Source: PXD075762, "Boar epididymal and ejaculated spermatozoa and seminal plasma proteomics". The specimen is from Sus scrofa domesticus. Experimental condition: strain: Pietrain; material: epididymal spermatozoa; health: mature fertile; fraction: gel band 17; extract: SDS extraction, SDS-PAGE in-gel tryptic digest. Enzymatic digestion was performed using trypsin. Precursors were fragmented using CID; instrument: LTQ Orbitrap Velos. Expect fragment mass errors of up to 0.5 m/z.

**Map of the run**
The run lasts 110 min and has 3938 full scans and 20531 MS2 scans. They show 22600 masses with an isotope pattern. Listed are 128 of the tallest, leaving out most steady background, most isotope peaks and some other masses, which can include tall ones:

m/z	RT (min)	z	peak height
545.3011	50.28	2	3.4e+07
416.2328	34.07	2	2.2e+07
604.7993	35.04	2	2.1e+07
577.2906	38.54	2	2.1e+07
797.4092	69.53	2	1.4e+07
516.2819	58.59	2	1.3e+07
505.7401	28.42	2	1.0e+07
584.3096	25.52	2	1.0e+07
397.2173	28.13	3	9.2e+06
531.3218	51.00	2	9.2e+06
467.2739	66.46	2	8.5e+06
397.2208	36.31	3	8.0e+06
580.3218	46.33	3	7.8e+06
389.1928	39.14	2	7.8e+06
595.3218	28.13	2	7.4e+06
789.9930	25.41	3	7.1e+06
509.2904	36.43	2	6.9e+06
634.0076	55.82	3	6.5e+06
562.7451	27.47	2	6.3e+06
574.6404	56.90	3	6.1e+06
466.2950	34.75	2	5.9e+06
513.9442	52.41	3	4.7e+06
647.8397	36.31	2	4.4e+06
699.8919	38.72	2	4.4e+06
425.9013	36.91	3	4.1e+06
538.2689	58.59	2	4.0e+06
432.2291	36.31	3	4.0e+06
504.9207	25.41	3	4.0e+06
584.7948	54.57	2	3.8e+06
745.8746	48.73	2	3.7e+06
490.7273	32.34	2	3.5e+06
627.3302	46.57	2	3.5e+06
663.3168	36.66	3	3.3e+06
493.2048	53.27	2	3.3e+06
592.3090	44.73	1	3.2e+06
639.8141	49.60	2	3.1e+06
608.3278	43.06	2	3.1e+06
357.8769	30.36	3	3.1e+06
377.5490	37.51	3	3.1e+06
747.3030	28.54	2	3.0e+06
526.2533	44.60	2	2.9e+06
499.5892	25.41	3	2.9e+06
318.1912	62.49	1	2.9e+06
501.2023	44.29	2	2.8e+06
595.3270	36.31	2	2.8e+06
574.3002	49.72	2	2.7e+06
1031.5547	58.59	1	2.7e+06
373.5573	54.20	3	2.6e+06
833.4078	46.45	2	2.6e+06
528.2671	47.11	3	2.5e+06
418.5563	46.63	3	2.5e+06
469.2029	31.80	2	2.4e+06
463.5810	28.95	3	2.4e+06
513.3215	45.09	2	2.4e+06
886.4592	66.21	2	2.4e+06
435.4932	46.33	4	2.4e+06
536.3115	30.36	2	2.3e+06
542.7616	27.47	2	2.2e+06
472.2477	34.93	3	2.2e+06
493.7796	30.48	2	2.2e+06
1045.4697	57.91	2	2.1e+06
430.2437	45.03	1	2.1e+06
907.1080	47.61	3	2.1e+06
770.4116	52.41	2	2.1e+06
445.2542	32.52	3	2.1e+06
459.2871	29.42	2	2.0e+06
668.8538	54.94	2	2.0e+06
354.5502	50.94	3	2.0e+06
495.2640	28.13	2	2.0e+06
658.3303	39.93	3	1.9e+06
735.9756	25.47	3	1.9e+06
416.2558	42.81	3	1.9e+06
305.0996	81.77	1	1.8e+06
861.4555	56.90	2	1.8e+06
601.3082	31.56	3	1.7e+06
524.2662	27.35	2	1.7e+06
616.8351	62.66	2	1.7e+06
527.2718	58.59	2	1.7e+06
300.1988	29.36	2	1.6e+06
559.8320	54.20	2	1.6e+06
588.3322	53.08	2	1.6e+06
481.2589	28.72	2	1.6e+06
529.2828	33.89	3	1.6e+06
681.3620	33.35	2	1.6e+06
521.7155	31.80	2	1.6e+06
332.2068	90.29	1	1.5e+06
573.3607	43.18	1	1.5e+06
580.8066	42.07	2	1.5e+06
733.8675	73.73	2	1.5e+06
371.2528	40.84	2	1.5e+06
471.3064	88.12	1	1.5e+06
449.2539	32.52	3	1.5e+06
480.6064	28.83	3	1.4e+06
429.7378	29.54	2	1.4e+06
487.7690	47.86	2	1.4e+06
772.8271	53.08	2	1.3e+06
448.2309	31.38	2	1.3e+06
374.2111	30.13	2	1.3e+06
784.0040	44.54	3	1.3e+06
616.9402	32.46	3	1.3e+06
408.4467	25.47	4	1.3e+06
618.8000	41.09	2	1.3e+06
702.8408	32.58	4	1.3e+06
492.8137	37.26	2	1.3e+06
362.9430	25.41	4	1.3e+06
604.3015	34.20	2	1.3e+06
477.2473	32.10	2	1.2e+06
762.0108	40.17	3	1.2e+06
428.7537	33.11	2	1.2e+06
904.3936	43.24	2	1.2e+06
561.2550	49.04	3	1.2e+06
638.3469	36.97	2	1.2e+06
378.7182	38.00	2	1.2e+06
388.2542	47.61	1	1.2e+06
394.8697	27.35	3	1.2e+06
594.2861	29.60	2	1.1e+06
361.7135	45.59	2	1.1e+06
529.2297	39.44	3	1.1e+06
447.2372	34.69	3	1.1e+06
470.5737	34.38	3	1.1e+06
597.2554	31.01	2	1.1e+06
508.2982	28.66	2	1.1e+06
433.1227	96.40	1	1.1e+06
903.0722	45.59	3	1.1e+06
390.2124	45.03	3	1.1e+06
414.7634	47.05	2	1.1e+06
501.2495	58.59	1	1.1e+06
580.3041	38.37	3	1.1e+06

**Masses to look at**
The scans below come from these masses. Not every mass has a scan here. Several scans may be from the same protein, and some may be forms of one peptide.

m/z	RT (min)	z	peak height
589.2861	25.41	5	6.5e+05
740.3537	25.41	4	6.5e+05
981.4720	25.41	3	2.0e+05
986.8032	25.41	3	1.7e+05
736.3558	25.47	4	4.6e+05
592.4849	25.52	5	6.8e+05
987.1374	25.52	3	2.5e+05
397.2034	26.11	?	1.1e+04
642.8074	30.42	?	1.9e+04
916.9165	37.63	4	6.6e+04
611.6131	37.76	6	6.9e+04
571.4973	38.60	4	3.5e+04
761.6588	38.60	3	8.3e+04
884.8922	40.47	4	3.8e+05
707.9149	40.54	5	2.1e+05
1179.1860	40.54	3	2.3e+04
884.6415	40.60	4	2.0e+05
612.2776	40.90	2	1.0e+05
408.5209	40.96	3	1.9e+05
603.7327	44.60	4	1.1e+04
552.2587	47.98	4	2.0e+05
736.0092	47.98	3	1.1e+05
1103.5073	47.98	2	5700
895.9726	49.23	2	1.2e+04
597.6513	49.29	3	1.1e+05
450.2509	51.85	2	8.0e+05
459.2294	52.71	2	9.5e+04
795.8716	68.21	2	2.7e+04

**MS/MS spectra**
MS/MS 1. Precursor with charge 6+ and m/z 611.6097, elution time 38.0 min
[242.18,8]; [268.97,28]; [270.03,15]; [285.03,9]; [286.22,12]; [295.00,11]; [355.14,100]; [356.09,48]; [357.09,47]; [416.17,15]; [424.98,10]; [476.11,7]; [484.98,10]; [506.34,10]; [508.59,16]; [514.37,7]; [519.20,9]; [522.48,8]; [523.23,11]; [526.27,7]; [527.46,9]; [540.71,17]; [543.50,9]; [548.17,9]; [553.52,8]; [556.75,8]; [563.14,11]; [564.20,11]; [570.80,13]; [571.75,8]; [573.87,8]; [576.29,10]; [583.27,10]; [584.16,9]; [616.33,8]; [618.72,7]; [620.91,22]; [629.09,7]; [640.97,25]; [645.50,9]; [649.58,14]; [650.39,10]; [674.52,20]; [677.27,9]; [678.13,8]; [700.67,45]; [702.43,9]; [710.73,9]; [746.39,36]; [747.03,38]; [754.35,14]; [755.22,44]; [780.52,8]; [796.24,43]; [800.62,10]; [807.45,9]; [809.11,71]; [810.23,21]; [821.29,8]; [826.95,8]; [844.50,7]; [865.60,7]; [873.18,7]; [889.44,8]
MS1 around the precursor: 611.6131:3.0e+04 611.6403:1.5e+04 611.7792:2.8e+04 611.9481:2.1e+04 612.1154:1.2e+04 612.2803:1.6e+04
Plausible peptides:
- GLAEGDHGFHVHQFGDN[+0.9840]TQGC[+57.0215]TSAGPHFNPESKK [very weak, 25%]
- GLAEGDHGFHVHQ[+0.9840]FGDNTQGC[+57.0215]TSAGPHFNPESKK [very weak, 25%]
- GLAEGDHGFHVHQFGDNTQ[+0.9840]GC[+57.0215]TSAGPHFNPESKK [very weak, 20%]
- GLAEGDHGFHVHQFGDNTQGC[+57.0215]TSAGPHFNPESKK selected as M+1 [very weak, 10%]
- another sequence or form [very weak, 20%]
Source protein: Superoxide dismutase [Cu-Zn] (SOD1, P04178), if the peptide is right
Marked peaks, taking the likeliest candidate: 702.43 = y6, 570.80 = y10 2+, 700.67 = y13 2+, 780.52 = y14 2+, 809.11 = y15 2+, 873.18 = y16 2+, 242.18 = b3

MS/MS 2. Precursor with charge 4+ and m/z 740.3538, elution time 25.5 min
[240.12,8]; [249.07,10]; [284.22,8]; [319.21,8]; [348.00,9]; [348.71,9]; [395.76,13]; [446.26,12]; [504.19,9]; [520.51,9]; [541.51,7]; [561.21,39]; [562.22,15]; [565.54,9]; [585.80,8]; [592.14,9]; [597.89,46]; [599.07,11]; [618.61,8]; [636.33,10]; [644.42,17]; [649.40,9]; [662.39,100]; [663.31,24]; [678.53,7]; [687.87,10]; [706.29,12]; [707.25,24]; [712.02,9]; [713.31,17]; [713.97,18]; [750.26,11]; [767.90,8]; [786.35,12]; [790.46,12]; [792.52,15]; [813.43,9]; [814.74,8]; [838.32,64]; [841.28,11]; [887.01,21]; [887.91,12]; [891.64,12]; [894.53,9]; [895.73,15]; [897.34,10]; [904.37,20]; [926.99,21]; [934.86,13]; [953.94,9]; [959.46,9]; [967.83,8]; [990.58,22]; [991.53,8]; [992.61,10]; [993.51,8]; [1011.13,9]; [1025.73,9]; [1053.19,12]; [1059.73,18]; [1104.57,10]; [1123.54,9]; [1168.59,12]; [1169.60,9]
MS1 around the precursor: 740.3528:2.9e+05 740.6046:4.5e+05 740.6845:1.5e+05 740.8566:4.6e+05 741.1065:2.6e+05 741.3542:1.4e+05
Plausible peptides:
- TM[+15.9949]VVHEKPDDLGRGGNEESTKTGNAGSR [very strong, 99%]
Source protein: Superoxide dismutase [Cu-Zn] (SOD1, P04178)
Marked peaks: 319.21 = y3, 504.19 = y5, 561.21 = y6, 662.39 = y7, 790.46 = y8, 891.64 = y9, 597.89 = y18 3+, 636.33 = y19 3+, 1011.13 = y20 2+, 1059.73 = y21 2+, 1123.54 = y22 2+, 838.32 = y24 3+, 904.37 = y26 3+, 249.07 = b2, 713.31 = b6, 841.28 = b7, 1168.59 = b10, 644.42 = y7-H2O, 562.22 = y6 M+1, 663.31 = y7 M+1, 1169.60 = b10 M+1

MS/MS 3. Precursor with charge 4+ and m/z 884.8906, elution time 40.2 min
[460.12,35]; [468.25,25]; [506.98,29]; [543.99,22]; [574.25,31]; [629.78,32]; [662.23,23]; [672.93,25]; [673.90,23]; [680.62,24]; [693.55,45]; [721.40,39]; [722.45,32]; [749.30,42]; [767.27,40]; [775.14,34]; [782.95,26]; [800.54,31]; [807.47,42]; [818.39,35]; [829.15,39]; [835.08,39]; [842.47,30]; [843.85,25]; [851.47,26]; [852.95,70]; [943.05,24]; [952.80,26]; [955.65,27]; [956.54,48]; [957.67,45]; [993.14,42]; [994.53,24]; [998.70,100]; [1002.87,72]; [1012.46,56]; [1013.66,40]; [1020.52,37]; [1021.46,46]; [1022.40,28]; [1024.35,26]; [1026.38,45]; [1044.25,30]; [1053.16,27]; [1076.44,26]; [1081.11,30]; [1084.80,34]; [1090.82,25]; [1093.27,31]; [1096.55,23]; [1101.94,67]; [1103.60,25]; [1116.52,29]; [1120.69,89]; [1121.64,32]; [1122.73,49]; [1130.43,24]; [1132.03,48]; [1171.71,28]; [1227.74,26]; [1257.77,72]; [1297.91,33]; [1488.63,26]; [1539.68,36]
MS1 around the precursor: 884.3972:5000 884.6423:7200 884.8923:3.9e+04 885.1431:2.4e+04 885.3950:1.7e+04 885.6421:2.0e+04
Plausible peptides:
- GLAEGDHGFHVHQFGDNTQGC[+57.0215]TSAGPHFNPESK selected as M+1 [weak, 45%]
- GLAEGDHGFHVHQFGDN[+0.9840]TQGC[+57.0215]TSAGPHFNPESK [very weak, 15%]
- GLAEGDHGFHVHQFGDNTQGC[+57.0215]TSAGPHFN[+0.9840]PESK [very weak, 10%]
- GLAEGDHGFHVHQFGDNTQ[+0.9840]GC[+57.0215]TSAGPHFNPESK [very weak, 10%]
- another sequence or form [very weak, 20%]
Source protein: Superoxide dismutase [Cu-Zn] (SOD1, P04178)
Marked peaks, taking the likeliest candidate: 460.12 = y4, 574.25 = y5, 721.40 = y6, 955.65 = y8, 1012.46 = y9, 506.98 = y9 2+, 1488.63 = y14, 1002.87 = y19 2+, 1076.44 = y20 2+, 952.80 = y26 3+, 998.70 = y27 3+, 1122.73 = y31 3+, 1021.46 = b10, 1120.69 = b11, 693.55 = b13 2+, 852.95 = b16 2+, 1024.35 = b19 2+, 1053.16 = b20 2+, 1026.38 = b29 3+, 994.53 = y9-H2O, 662.23 = b7-H2O, 843.85 = b16-H2O 2+, 1257.77 = b12 or y23 2+, 1022.40 = b10 M+1, 1121.64 = b11 M+1

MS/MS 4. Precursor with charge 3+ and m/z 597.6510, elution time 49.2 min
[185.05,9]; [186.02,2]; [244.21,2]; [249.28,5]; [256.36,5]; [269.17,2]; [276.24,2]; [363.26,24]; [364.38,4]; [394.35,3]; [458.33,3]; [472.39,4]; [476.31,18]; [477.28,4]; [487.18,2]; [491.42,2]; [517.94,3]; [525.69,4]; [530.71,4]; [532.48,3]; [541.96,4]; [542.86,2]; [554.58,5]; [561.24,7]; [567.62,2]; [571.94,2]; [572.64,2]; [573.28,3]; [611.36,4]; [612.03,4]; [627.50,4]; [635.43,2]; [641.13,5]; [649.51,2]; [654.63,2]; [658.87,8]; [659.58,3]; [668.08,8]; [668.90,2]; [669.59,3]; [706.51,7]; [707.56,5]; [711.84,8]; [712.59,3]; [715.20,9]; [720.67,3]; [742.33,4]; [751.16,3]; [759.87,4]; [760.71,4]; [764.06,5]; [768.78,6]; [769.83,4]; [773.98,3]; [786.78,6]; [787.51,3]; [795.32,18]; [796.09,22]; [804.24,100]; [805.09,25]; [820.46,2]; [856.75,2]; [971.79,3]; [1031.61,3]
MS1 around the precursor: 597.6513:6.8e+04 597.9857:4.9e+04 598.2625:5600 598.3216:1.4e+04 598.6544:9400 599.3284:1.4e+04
Plausible peptides:
- AIANSLKSWNETLSTR [very strong, 99%]
Source protein: ATP synthase peripheral stalk subunit d, mitochondrial (ATP5PD, A0A8D0MU98)
Marked peaks: 276.24 = y2, 363.26 = y3, 476.31 = y4, 820.46 = y7, 611.36 = y10 2+, 668.08 = y11 2+, 711.84 = y12 2+, 804.24 = y14 2+, 185.05 = b2, 256.36 = b3, 715.20 = b13 2+, 458.33 = y4-H2O, 795.32 = y14-H2O 2+ or y14-NH3 2+, 364.38 = y3 M+1, 477.28 = y4 M+1

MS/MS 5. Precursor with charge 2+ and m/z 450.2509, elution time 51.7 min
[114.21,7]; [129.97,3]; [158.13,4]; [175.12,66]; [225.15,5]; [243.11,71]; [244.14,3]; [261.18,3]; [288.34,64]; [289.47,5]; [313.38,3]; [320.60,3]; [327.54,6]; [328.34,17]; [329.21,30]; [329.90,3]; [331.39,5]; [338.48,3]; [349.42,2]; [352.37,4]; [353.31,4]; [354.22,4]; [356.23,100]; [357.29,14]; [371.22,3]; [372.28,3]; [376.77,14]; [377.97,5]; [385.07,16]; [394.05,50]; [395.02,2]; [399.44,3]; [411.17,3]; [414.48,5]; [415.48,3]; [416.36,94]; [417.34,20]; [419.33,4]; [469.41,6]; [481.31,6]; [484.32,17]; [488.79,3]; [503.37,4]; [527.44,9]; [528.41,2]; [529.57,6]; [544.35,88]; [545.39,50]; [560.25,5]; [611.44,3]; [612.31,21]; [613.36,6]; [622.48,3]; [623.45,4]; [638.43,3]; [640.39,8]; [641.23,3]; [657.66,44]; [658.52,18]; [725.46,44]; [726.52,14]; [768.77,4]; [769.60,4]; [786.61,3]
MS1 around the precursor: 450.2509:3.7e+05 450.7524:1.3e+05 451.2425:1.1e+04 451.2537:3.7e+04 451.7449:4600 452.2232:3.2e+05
Plausible peptides: unidentified

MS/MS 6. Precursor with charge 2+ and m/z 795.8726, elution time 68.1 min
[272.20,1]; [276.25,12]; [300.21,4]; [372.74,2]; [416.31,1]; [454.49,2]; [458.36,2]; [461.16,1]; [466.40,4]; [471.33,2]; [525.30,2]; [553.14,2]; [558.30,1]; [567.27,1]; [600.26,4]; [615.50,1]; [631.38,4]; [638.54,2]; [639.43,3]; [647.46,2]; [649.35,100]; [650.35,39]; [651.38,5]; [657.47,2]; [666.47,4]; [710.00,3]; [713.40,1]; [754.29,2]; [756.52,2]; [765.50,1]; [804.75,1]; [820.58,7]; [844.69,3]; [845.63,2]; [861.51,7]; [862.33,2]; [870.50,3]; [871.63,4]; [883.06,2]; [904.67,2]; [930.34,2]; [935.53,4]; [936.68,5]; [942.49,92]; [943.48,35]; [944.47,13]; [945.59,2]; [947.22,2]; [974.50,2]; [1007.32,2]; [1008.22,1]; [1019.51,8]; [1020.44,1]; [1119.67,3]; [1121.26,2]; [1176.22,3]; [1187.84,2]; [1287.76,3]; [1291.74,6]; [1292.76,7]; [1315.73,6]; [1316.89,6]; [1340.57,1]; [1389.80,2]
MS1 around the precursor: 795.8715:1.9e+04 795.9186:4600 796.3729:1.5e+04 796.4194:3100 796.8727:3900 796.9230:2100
Plausible peptides:
- C[+39.9949]RPGYLPDPFETR [moderate, 75%]
- another sequence or form [very weak, 25%]
Source protein: Membrane cofactor protein (LOC100736569, A0A8D1VQH9), if the peptide is right
Marked peaks: 276.25 = y2, 649.35 = y5, 861.51 = y7, 1291.74 = y11, 300.21 = b2, 942.49 = b8, 1315.73 = b11, 631.38 = y5-H2O, 1119.67 = y9-H2O, 600.26 = b5-NH3, 1287.76 = a11, 650.35 = y5 M+1, 862.33 = y7 M+1, 943.48 = b8 M+1, 1316.89 = b11 M+1

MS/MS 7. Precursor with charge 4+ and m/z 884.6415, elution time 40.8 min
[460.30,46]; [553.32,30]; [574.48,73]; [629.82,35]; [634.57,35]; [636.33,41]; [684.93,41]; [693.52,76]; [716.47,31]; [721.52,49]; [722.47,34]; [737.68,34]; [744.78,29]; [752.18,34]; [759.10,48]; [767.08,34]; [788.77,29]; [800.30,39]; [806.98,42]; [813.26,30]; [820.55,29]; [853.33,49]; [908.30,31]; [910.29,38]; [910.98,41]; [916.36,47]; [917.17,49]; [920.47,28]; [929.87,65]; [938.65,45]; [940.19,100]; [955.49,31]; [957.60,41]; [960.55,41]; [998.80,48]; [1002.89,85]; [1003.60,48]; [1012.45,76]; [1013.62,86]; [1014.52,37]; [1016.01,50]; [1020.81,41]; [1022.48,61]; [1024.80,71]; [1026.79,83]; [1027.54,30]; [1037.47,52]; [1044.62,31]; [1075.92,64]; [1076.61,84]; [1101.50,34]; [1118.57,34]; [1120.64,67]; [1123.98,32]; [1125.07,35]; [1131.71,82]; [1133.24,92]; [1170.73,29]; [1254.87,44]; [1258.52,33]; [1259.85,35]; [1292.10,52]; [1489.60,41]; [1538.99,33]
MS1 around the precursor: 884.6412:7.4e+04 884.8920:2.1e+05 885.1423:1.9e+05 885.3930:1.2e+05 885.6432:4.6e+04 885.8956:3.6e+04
Plausible peptides:
- GLAEGDHGFHVHQFGDNTQGC[+57.0215]TSAGPHFNPESK [very strong, 99%]
Source protein: Superoxide dismutase [Cu-Zn] (SOD1, P04178)
Marked peaks: 460.30 = y4, 574.48 = y5, 721.52 = y6, 955.49 = y8, 1012.45 = y9, 1170.73 = y11, 744.78 = y14 2+, 1002.89 = y19 2+, 1258.52 = y23 2+, 998.80 = y27 3+, 1120.64 = b11, 693.52 = b13 2+, 767.08 = b14 2+, 853.33 = b16 2+, 910.29 = b17 2+, 960.55 = b18 2+, 1024.80 = b19 2+, 1133.24 = b21 2+, 1538.99 = b29 2+

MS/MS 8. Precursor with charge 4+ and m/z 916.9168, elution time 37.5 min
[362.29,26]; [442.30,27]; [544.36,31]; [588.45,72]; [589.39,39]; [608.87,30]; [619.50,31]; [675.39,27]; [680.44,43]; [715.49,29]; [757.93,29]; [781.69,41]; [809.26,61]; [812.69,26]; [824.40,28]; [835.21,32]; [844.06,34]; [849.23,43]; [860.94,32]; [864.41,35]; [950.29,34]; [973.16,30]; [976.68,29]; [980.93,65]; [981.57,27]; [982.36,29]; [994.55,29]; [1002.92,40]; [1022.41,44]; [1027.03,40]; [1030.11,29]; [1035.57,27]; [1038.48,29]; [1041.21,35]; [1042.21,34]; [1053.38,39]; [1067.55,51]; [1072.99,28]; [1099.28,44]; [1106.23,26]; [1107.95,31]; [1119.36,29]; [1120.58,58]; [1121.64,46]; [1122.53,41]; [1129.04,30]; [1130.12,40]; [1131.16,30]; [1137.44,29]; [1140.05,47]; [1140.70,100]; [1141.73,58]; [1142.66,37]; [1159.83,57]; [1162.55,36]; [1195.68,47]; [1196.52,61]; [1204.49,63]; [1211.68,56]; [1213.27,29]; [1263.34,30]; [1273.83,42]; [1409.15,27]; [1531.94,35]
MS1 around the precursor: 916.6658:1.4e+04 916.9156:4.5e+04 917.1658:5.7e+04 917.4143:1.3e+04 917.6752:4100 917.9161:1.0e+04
Plausible peptides:
- GLAEGDHGFHVHQFGDNTQGC[+57.0215]TSAGPHFNPESKK selected as M+1 [weak, 55%]
- GLAEGDHGFHVHQFGDN[+0.9840]TQGC[+57.0215]TSAGPHFNPESKK [very weak, 15%]
- GLAEGDHGFHVHQFGDNTQGC[+57.0215]TSAGPHFN[+0.9840]PESKK [very weak, 10%]
- GLAEGDHGFHVHQFGDNTQ[+0.9840]GC[+57.0215]TSAGPHFNPESKK [very weak, 5%]
- another sequence or form [very weak, 15%]
Source protein: Superoxide dismutase [Cu-Zn] (SOD1, P04178)
Marked peaks, taking the likeliest candidate: 362.29 = y3, 588.45 = y5, 1140.70 = y10, 1211.68 = y11, 980.93 = y18 2+, 1140.05 = y21 2+, 1204.49 = y22 2+, 976.68 = y26 3+, 680.44 = b7, 1120.58 = b11, 1053.38 = b20 2+, 757.93 = b14-H2O 2+, 1121.64 = b11 M+1, 1141.73 = y10 M+1

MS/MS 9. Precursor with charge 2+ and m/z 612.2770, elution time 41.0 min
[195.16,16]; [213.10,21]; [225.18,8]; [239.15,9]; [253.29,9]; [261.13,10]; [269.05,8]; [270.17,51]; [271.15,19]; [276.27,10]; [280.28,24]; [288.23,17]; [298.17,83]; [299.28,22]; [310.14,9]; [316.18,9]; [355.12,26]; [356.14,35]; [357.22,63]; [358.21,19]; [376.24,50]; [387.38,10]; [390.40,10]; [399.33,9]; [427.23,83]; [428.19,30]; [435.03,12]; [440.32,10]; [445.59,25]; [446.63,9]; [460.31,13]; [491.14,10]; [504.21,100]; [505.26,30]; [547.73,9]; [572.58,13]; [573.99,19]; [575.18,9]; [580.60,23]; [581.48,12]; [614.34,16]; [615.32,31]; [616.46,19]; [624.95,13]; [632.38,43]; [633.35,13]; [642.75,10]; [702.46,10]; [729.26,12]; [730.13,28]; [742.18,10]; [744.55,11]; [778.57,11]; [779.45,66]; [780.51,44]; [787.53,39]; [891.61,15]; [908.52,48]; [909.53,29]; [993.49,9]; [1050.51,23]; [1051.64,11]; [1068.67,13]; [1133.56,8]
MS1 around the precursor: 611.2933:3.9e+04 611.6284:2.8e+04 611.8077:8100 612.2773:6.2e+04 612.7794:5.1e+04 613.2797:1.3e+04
Plausible peptides:
- EWEFQKYGH [very strong, 99%]
Source protein: E3 ubiquitin-protein ligase RBX1 (RBX1, A0A8D0I3I4)
Marked peaks: 213.10 = y2, 376.24 = y3, 504.21 = y4, 632.38 = y5, 779.45 = y6, 390.40 = y6 2+, 908.52 = y7, 316.18 = b2, 1068.67 = b8, 195.16 = y2-H2O, 615.32 = y5-NH3, 298.17 = b2-H2O, 427.23 = b3-H2O, 993.49 = b7-H2O, 1050.51 = b8-H2O, 288.23 = a2, 428.19 = b3-H2O M+1, 505.26 = y4 M+1, 633.35 = y5 M+1, 909.53 = y7 M+1, 1051.64 = b8-H2O M+1

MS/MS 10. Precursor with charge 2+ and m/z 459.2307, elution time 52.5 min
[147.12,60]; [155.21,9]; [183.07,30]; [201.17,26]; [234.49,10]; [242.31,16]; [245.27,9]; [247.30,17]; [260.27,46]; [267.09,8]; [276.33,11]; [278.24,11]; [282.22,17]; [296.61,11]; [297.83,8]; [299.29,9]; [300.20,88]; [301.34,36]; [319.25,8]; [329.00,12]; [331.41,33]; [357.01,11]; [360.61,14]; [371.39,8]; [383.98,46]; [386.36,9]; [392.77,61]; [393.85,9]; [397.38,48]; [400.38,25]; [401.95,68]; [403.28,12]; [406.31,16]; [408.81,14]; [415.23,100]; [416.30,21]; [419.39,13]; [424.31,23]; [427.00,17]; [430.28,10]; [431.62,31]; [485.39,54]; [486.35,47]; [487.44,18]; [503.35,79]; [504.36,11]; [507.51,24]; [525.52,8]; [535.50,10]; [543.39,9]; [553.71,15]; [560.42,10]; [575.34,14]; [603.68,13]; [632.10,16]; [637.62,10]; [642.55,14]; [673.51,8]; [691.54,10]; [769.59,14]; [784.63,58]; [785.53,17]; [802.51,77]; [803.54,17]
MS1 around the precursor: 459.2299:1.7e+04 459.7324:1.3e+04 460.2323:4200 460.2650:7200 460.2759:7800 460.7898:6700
Plausible peptides: no peptide assigned

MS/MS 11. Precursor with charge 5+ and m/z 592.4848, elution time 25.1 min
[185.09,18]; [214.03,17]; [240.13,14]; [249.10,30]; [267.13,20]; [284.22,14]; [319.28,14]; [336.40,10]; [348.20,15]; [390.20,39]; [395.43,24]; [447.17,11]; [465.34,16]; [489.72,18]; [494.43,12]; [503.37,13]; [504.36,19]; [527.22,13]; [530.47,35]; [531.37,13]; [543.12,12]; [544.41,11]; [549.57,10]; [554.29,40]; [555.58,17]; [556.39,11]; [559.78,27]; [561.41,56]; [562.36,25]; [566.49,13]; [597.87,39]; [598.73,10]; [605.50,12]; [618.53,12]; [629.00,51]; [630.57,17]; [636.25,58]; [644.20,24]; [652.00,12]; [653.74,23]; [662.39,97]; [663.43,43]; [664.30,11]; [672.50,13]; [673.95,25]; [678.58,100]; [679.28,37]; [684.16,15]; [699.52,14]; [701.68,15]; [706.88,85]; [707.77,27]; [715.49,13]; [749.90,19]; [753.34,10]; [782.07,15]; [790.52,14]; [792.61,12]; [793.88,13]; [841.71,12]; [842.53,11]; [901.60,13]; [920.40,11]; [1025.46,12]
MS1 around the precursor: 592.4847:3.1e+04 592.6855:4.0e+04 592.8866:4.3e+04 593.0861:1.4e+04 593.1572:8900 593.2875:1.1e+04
Same neutral mass as scan 2, at another charge and at about the same time. Recurring here: scan 2's b2, y3, y5, y6, y7, y8, y18 3+ and y19 3+.
Plausible peptides:
- TM[+15.9949]VVHEKPDDLGRGGNEESTKTGNAGSR [very strong, 99%]
Source protein: Superoxide dismutase [Cu-Zn] (SOD1, P04178)
Marked peaks: 319.28 = y3, 390.20 = y4, 504.36 = y5, 561.41 = y6, 662.39 = y7, 790.52 = y8, 597.87 = y18 3+, 636.25 = y19 3+, 706.88 = y21 3+, 249.10 = b2, 348.20 = b3, 554.29 = y11 2+ or y17-H2O 3+, 562.36 = y6 M+1, 663.43 = y7 M+1

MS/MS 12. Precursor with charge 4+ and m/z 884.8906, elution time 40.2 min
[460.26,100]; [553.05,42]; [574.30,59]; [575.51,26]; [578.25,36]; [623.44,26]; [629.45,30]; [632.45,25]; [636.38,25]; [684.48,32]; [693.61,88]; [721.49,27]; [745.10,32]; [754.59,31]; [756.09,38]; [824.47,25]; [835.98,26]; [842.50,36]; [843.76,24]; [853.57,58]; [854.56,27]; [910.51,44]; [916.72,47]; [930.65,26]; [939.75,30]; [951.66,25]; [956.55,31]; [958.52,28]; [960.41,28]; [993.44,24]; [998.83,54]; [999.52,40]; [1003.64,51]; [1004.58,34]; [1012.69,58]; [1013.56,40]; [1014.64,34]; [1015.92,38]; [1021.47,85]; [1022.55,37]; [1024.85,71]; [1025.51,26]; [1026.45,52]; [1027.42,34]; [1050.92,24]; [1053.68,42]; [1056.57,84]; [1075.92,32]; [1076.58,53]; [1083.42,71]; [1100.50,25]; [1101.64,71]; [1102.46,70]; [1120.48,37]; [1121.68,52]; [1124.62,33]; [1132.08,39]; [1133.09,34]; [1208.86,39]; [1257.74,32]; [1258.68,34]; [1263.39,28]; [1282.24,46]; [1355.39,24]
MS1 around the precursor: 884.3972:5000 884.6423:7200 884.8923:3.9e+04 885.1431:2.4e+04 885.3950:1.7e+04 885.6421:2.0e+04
Plausible peptides:
- GLAEGDHGFHVHQ[+0.9840]FGDNTQGC[+57.0215]TSAGPHFNPESK [very weak, 25%]
- GLAEGDHGFHVHQFGDN[+0.9840]TQGC[+57.0215]TSAGPHFNPESK [very weak, 20%]
- GLAEGDHGFHVHQFGDNTQGC[+57.0215]TSAGPHFNPESK selected as M+1 [very weak, 20%]
- GLAEGDHGFHVHQFGDNTQ[+0.9840]GC[+57.0215]TSAGPHFNPESK [very weak, 15%]
- another sequence or form [very weak, 20%]
Source protein: Superoxide dismutase [Cu-Zn] (SOD1, P04178), if the peptide is right
Marked peaks, taking the likeliest candidate: 460.26 = y4, 574.30 = y5, 721.49 = y6, 1083.42 = y10, 636.38 = y12 2+, 916.72 = y17 2+, 1075.92 = y20 2+, 1258.68 = y23 2+, 1021.47 = b10, 1120.48 = b11, 629.45 = b12 2+, 853.57 = b16 2+, 910.51 = b17 2+, 1024.85 = b19 2+, 1053.68 = b20 2+, 1263.39 = b24 2+, 993.44 = a10 or y19-H2O 2+, 1022.55 = b10 M+1

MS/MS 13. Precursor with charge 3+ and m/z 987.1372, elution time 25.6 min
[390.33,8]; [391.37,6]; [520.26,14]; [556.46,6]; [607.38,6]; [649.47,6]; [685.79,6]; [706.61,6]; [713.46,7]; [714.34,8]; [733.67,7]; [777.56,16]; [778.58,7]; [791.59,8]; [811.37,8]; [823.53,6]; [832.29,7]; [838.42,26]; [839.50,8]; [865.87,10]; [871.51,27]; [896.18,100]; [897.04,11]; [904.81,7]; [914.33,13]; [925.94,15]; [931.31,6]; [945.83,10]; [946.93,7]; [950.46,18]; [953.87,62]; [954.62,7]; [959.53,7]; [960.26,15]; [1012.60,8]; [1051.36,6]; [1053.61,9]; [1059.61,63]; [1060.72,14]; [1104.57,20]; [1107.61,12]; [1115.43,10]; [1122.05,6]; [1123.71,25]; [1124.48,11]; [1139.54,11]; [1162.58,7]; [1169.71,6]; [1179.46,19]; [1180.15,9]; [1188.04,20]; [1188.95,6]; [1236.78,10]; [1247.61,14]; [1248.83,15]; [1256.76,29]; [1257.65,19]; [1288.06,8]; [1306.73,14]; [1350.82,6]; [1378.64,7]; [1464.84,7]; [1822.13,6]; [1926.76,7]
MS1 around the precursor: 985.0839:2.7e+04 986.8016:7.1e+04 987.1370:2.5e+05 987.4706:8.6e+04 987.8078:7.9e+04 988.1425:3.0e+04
Plausible peptides:
- TM[+15.9949]VVHEKPDDLGRGGNEESTKTGNAGSR selected as M+1 [strong, 85%]
- another sequence or form [very weak, 15%]
Source protein: Superoxide dismutase [Cu-Zn] (SOD1, P04178)
Marked peaks: 390.33 = y4, 1107.61 = y11, 1236.78 = y12, 1350.82 = y13, 1464.84 = y15, 811.37 = y16 2+, 896.18 = y18 2+, 953.87 = y19 2+, 1059.61 = y21 2+, 1123.71 = y22 2+, 1188.04 = y23 2+, 1256.76 = y24 2+, 838.42 = y24 3+, 871.51 = y25 3+, 713.46 = b6, 1053.61 = b9, 1247.61 = y24-H2O 2+, 823.53 = b7-H2O

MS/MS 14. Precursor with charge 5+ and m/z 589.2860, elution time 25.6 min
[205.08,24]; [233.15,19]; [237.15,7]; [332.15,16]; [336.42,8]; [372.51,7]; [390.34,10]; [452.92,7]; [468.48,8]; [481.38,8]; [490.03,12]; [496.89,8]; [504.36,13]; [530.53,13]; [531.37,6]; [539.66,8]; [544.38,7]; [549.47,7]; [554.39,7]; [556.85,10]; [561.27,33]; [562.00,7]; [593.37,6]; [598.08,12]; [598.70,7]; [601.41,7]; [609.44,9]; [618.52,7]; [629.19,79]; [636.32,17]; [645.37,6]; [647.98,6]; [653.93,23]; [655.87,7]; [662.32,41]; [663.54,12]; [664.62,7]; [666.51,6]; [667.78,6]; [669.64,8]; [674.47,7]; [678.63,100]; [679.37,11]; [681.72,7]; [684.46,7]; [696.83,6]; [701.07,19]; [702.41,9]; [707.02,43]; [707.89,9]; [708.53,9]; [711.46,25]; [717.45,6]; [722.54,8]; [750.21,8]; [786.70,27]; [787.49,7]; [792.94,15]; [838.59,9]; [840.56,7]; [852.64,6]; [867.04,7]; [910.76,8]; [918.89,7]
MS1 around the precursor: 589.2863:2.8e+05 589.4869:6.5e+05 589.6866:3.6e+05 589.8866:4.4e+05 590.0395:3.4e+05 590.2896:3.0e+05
Compared with scan 2, this peptide measures about 15.99 Da lighter. The peaks in common include scan 2's y5, y6, y7 and y19 3+. Moved by the same mass: that scan's b2 to 233.15.
Plausible peptides:
- TMVVHEKPDDLGRGGNEESTKTGNAGSR [very strong, 99%]
Source protein: Superoxide dismutase [Cu-Zn] (SOD1, P04178)
Marked peaks: 390.34 = y4, 504.36 = y5, 561.27 = y6, 662.32 = y7, 490.03 = y10 2+, 636.32 = y19 3+, 707.02 = y21 3+, 233.15 = b2, 332.15 = b3, 645.37 = y7-NH3, 679.37 = b6-H2O, 205.08 = a2

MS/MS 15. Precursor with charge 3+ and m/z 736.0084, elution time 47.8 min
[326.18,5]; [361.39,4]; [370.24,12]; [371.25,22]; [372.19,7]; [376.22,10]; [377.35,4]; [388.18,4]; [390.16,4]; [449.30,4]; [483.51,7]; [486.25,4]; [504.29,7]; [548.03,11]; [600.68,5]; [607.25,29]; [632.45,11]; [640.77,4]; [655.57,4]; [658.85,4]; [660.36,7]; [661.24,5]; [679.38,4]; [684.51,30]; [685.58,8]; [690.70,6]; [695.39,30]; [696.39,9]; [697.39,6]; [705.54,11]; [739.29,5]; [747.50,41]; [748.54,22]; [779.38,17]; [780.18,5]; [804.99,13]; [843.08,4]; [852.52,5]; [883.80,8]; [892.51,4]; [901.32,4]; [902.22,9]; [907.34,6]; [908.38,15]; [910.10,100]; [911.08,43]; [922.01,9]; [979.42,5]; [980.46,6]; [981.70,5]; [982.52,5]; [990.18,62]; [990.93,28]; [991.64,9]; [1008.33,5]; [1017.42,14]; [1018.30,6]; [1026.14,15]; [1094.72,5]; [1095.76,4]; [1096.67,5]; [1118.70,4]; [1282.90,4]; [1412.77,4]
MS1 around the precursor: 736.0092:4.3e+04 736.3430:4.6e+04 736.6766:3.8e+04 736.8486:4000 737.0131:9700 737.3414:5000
Relative to scan 9, this peptide measures about 982.46 Da heavier. Recurring here: that scan's y3, y4, y5, y6 and y7.
Plausible peptides:
- QVC[+57.0215]PLDNREWEFQKYGH [very strong, 99%]
Source protein: E3 ubiquitin-protein ligase RBX1 (RBX1, A0A8D0I3I4)
Marked peaks: 376.22 = y3, 504.29 = y4, 632.45 = y5, 779.38 = y6, 908.38 = y7, 690.70 = y10 2+, 747.50 = y11 2+, 804.99 = y12 2+, 910.10 = y14 2+, 607.25 = y14 3+, 990.18 = y15 2+, 388.18 = b3, 1026.14 = b16 2+, 684.51 = b16 3+, 486.25 = y4-H2O, 370.24 = b3-H2O, 371.25 = b3-NH3, 695.39 = b6-H2O, 705.54 = b11-H2O 2+, 548.03 = y8 2+ or b9-H2O 2+, 1017.42 = b16-H2O 2+ or b16-NH3 2+, 372.19 = b3-NH3 M+1, 696.39 = b6-H2O M+1, 780.18 = y6 M+1

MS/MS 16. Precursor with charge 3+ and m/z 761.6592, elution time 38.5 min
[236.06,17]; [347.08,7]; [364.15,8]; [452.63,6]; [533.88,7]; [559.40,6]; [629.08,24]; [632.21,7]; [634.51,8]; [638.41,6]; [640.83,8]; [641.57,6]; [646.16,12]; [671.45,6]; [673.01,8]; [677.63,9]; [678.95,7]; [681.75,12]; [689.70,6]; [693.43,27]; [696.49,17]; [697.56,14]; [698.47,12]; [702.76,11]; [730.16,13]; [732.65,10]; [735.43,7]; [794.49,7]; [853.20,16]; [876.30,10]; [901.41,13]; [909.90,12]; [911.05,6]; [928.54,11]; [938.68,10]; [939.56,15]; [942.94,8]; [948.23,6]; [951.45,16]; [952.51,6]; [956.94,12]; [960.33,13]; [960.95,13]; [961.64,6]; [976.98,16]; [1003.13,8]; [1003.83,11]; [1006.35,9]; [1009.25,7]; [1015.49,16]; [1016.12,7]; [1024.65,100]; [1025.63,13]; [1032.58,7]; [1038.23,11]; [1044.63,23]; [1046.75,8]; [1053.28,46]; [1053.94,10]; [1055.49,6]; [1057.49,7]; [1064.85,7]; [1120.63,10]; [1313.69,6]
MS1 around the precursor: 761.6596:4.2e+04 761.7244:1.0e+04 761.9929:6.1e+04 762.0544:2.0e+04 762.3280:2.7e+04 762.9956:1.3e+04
Compared with scan 7, this peptide measures about 1252.58 Da lighter. Recurring here: that scan's b11, b13 2+, b16 2+, b17 2+, b18 2+ and b19 2+.
Plausible peptides:
- GLAEGDHGFHVHQFGDNTQGC[+57.0215] [very strong, 99%]
Source protein: Superoxide dismutase [Cu-Zn] (SOD1, P04178)
Marked peaks: 236.06 = y2, 364.15 = y3, 928.54 = y16 2+, 956.94 = y17 2+, 638.41 = y17 3+, 1120.63 = b11, 693.43 = b13 2+, 853.20 = b16 2+, 909.90 = b17 2+, 960.33 = b18 2+, 640.83 = b18 3+, 1024.65 = b19 2+, 1053.28 = b20 2+, 347.08 = y3-NH3, 951.45 = b18-H2O 2+, 1015.49 = b19-H2O 2+

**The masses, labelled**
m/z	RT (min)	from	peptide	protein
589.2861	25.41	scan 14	TMVVHEKPDDLGRGGNEESTKTGNAGSR	SOD1
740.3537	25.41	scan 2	TM[+15.9949]VVHEKPDDLGRGGNEESTKTGNAGSR	SOD1
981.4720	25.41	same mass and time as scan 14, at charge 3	TMVVHEKPDDLGRGGNEESTKTGNAGSR	SOD1
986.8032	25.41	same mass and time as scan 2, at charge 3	TM[+15.9949]VVHEKPDDLGRGGNEESTKTGNAGSR	SOD1
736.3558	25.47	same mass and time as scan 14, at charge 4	TMVVHEKPDDLGRGGNEESTKTGNAGSR	SOD1
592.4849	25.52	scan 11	TM[+15.9949]VVHEKPDDLGRGGNEESTKTGNAGSR	SOD1
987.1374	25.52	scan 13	TM[+15.9949]VVHEKPDDLGRGGNEESTKTGNAGSR selected as M+1	SOD1
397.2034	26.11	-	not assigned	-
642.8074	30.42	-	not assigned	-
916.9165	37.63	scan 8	GLAEGDHGFHVHQFGDNTQGC[+57.0215]TSAGPHFNPESKK selected as M+1 (modification uncertain)	SOD1
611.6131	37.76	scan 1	GLAEGDHGFHVHQFGDN[+0.9840]TQGC[+57.0215]TSAGPHFNPESKK (only a guess)	SOD1, if the peptide is right
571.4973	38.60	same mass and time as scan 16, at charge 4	GLAEGDHGFHVHQFGDNTQGC[+57.0215]	SOD1
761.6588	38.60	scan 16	GLAEGDHGFHVHQFGDNTQGC[+57.0215]	SOD1
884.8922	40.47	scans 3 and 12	GLAEGDHGFHVHQFGDNTQGC[+57.0215]TSAGPHFNPESK selected as M+1 (modification uncertain)	SOD1
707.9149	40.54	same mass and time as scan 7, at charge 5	GLAEGDHGFHVHQFGDNTQGC[+57.0215]TSAGPHFNPESK	SOD1
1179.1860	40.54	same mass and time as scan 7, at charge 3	GLAEGDHGFHVHQFGDNTQGC[+57.0215]TSAGPHFNPESK	SOD1
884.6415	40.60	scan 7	GLAEGDHGFHVHQFGDNTQGC[+57.0215]TSAGPHFNPESK	SOD1
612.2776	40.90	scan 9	EWEFQKYGH	RBX1
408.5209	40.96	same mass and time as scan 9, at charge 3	EWEFQKYGH	RBX1
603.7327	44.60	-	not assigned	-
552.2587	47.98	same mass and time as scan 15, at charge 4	QVC[+57.0215]PLDNREWEFQKYGH	RBX1
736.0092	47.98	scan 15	QVC[+57.0215]PLDNREWEFQKYGH	RBX1
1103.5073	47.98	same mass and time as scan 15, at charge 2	QVC[+57.0215]PLDNREWEFQKYGH	RBX1
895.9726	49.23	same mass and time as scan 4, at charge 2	AIANSLKSWNETLSTR	ATP5PD
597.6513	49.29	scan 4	AIANSLKSWNETLSTR	ATP5PD
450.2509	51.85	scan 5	not assigned	-
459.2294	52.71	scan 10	not assigned	-
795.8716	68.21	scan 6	C[+39.9949]RPGYLPDPFETR (uncertain)	Membrane cofactor protein (A0A8D1VQH9), if the peptide is right

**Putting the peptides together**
- Scans 2, 3, 7, 8, 11, 13, 14 and 16: 4 peptides of Superoxide dismutase [Cu-Zn] (SOD1, P04178). These scans cover residues 37-70 and 116-143 of its 153 residues. Scans 1 and 12 may belong here too.
- Scans 9 and 15: 2 peptides of E3 ubiquitin-protein ligase RBX1 (RBX1, A0A8D0I3I4). These scans cover residues 92-108 of its 108 residues.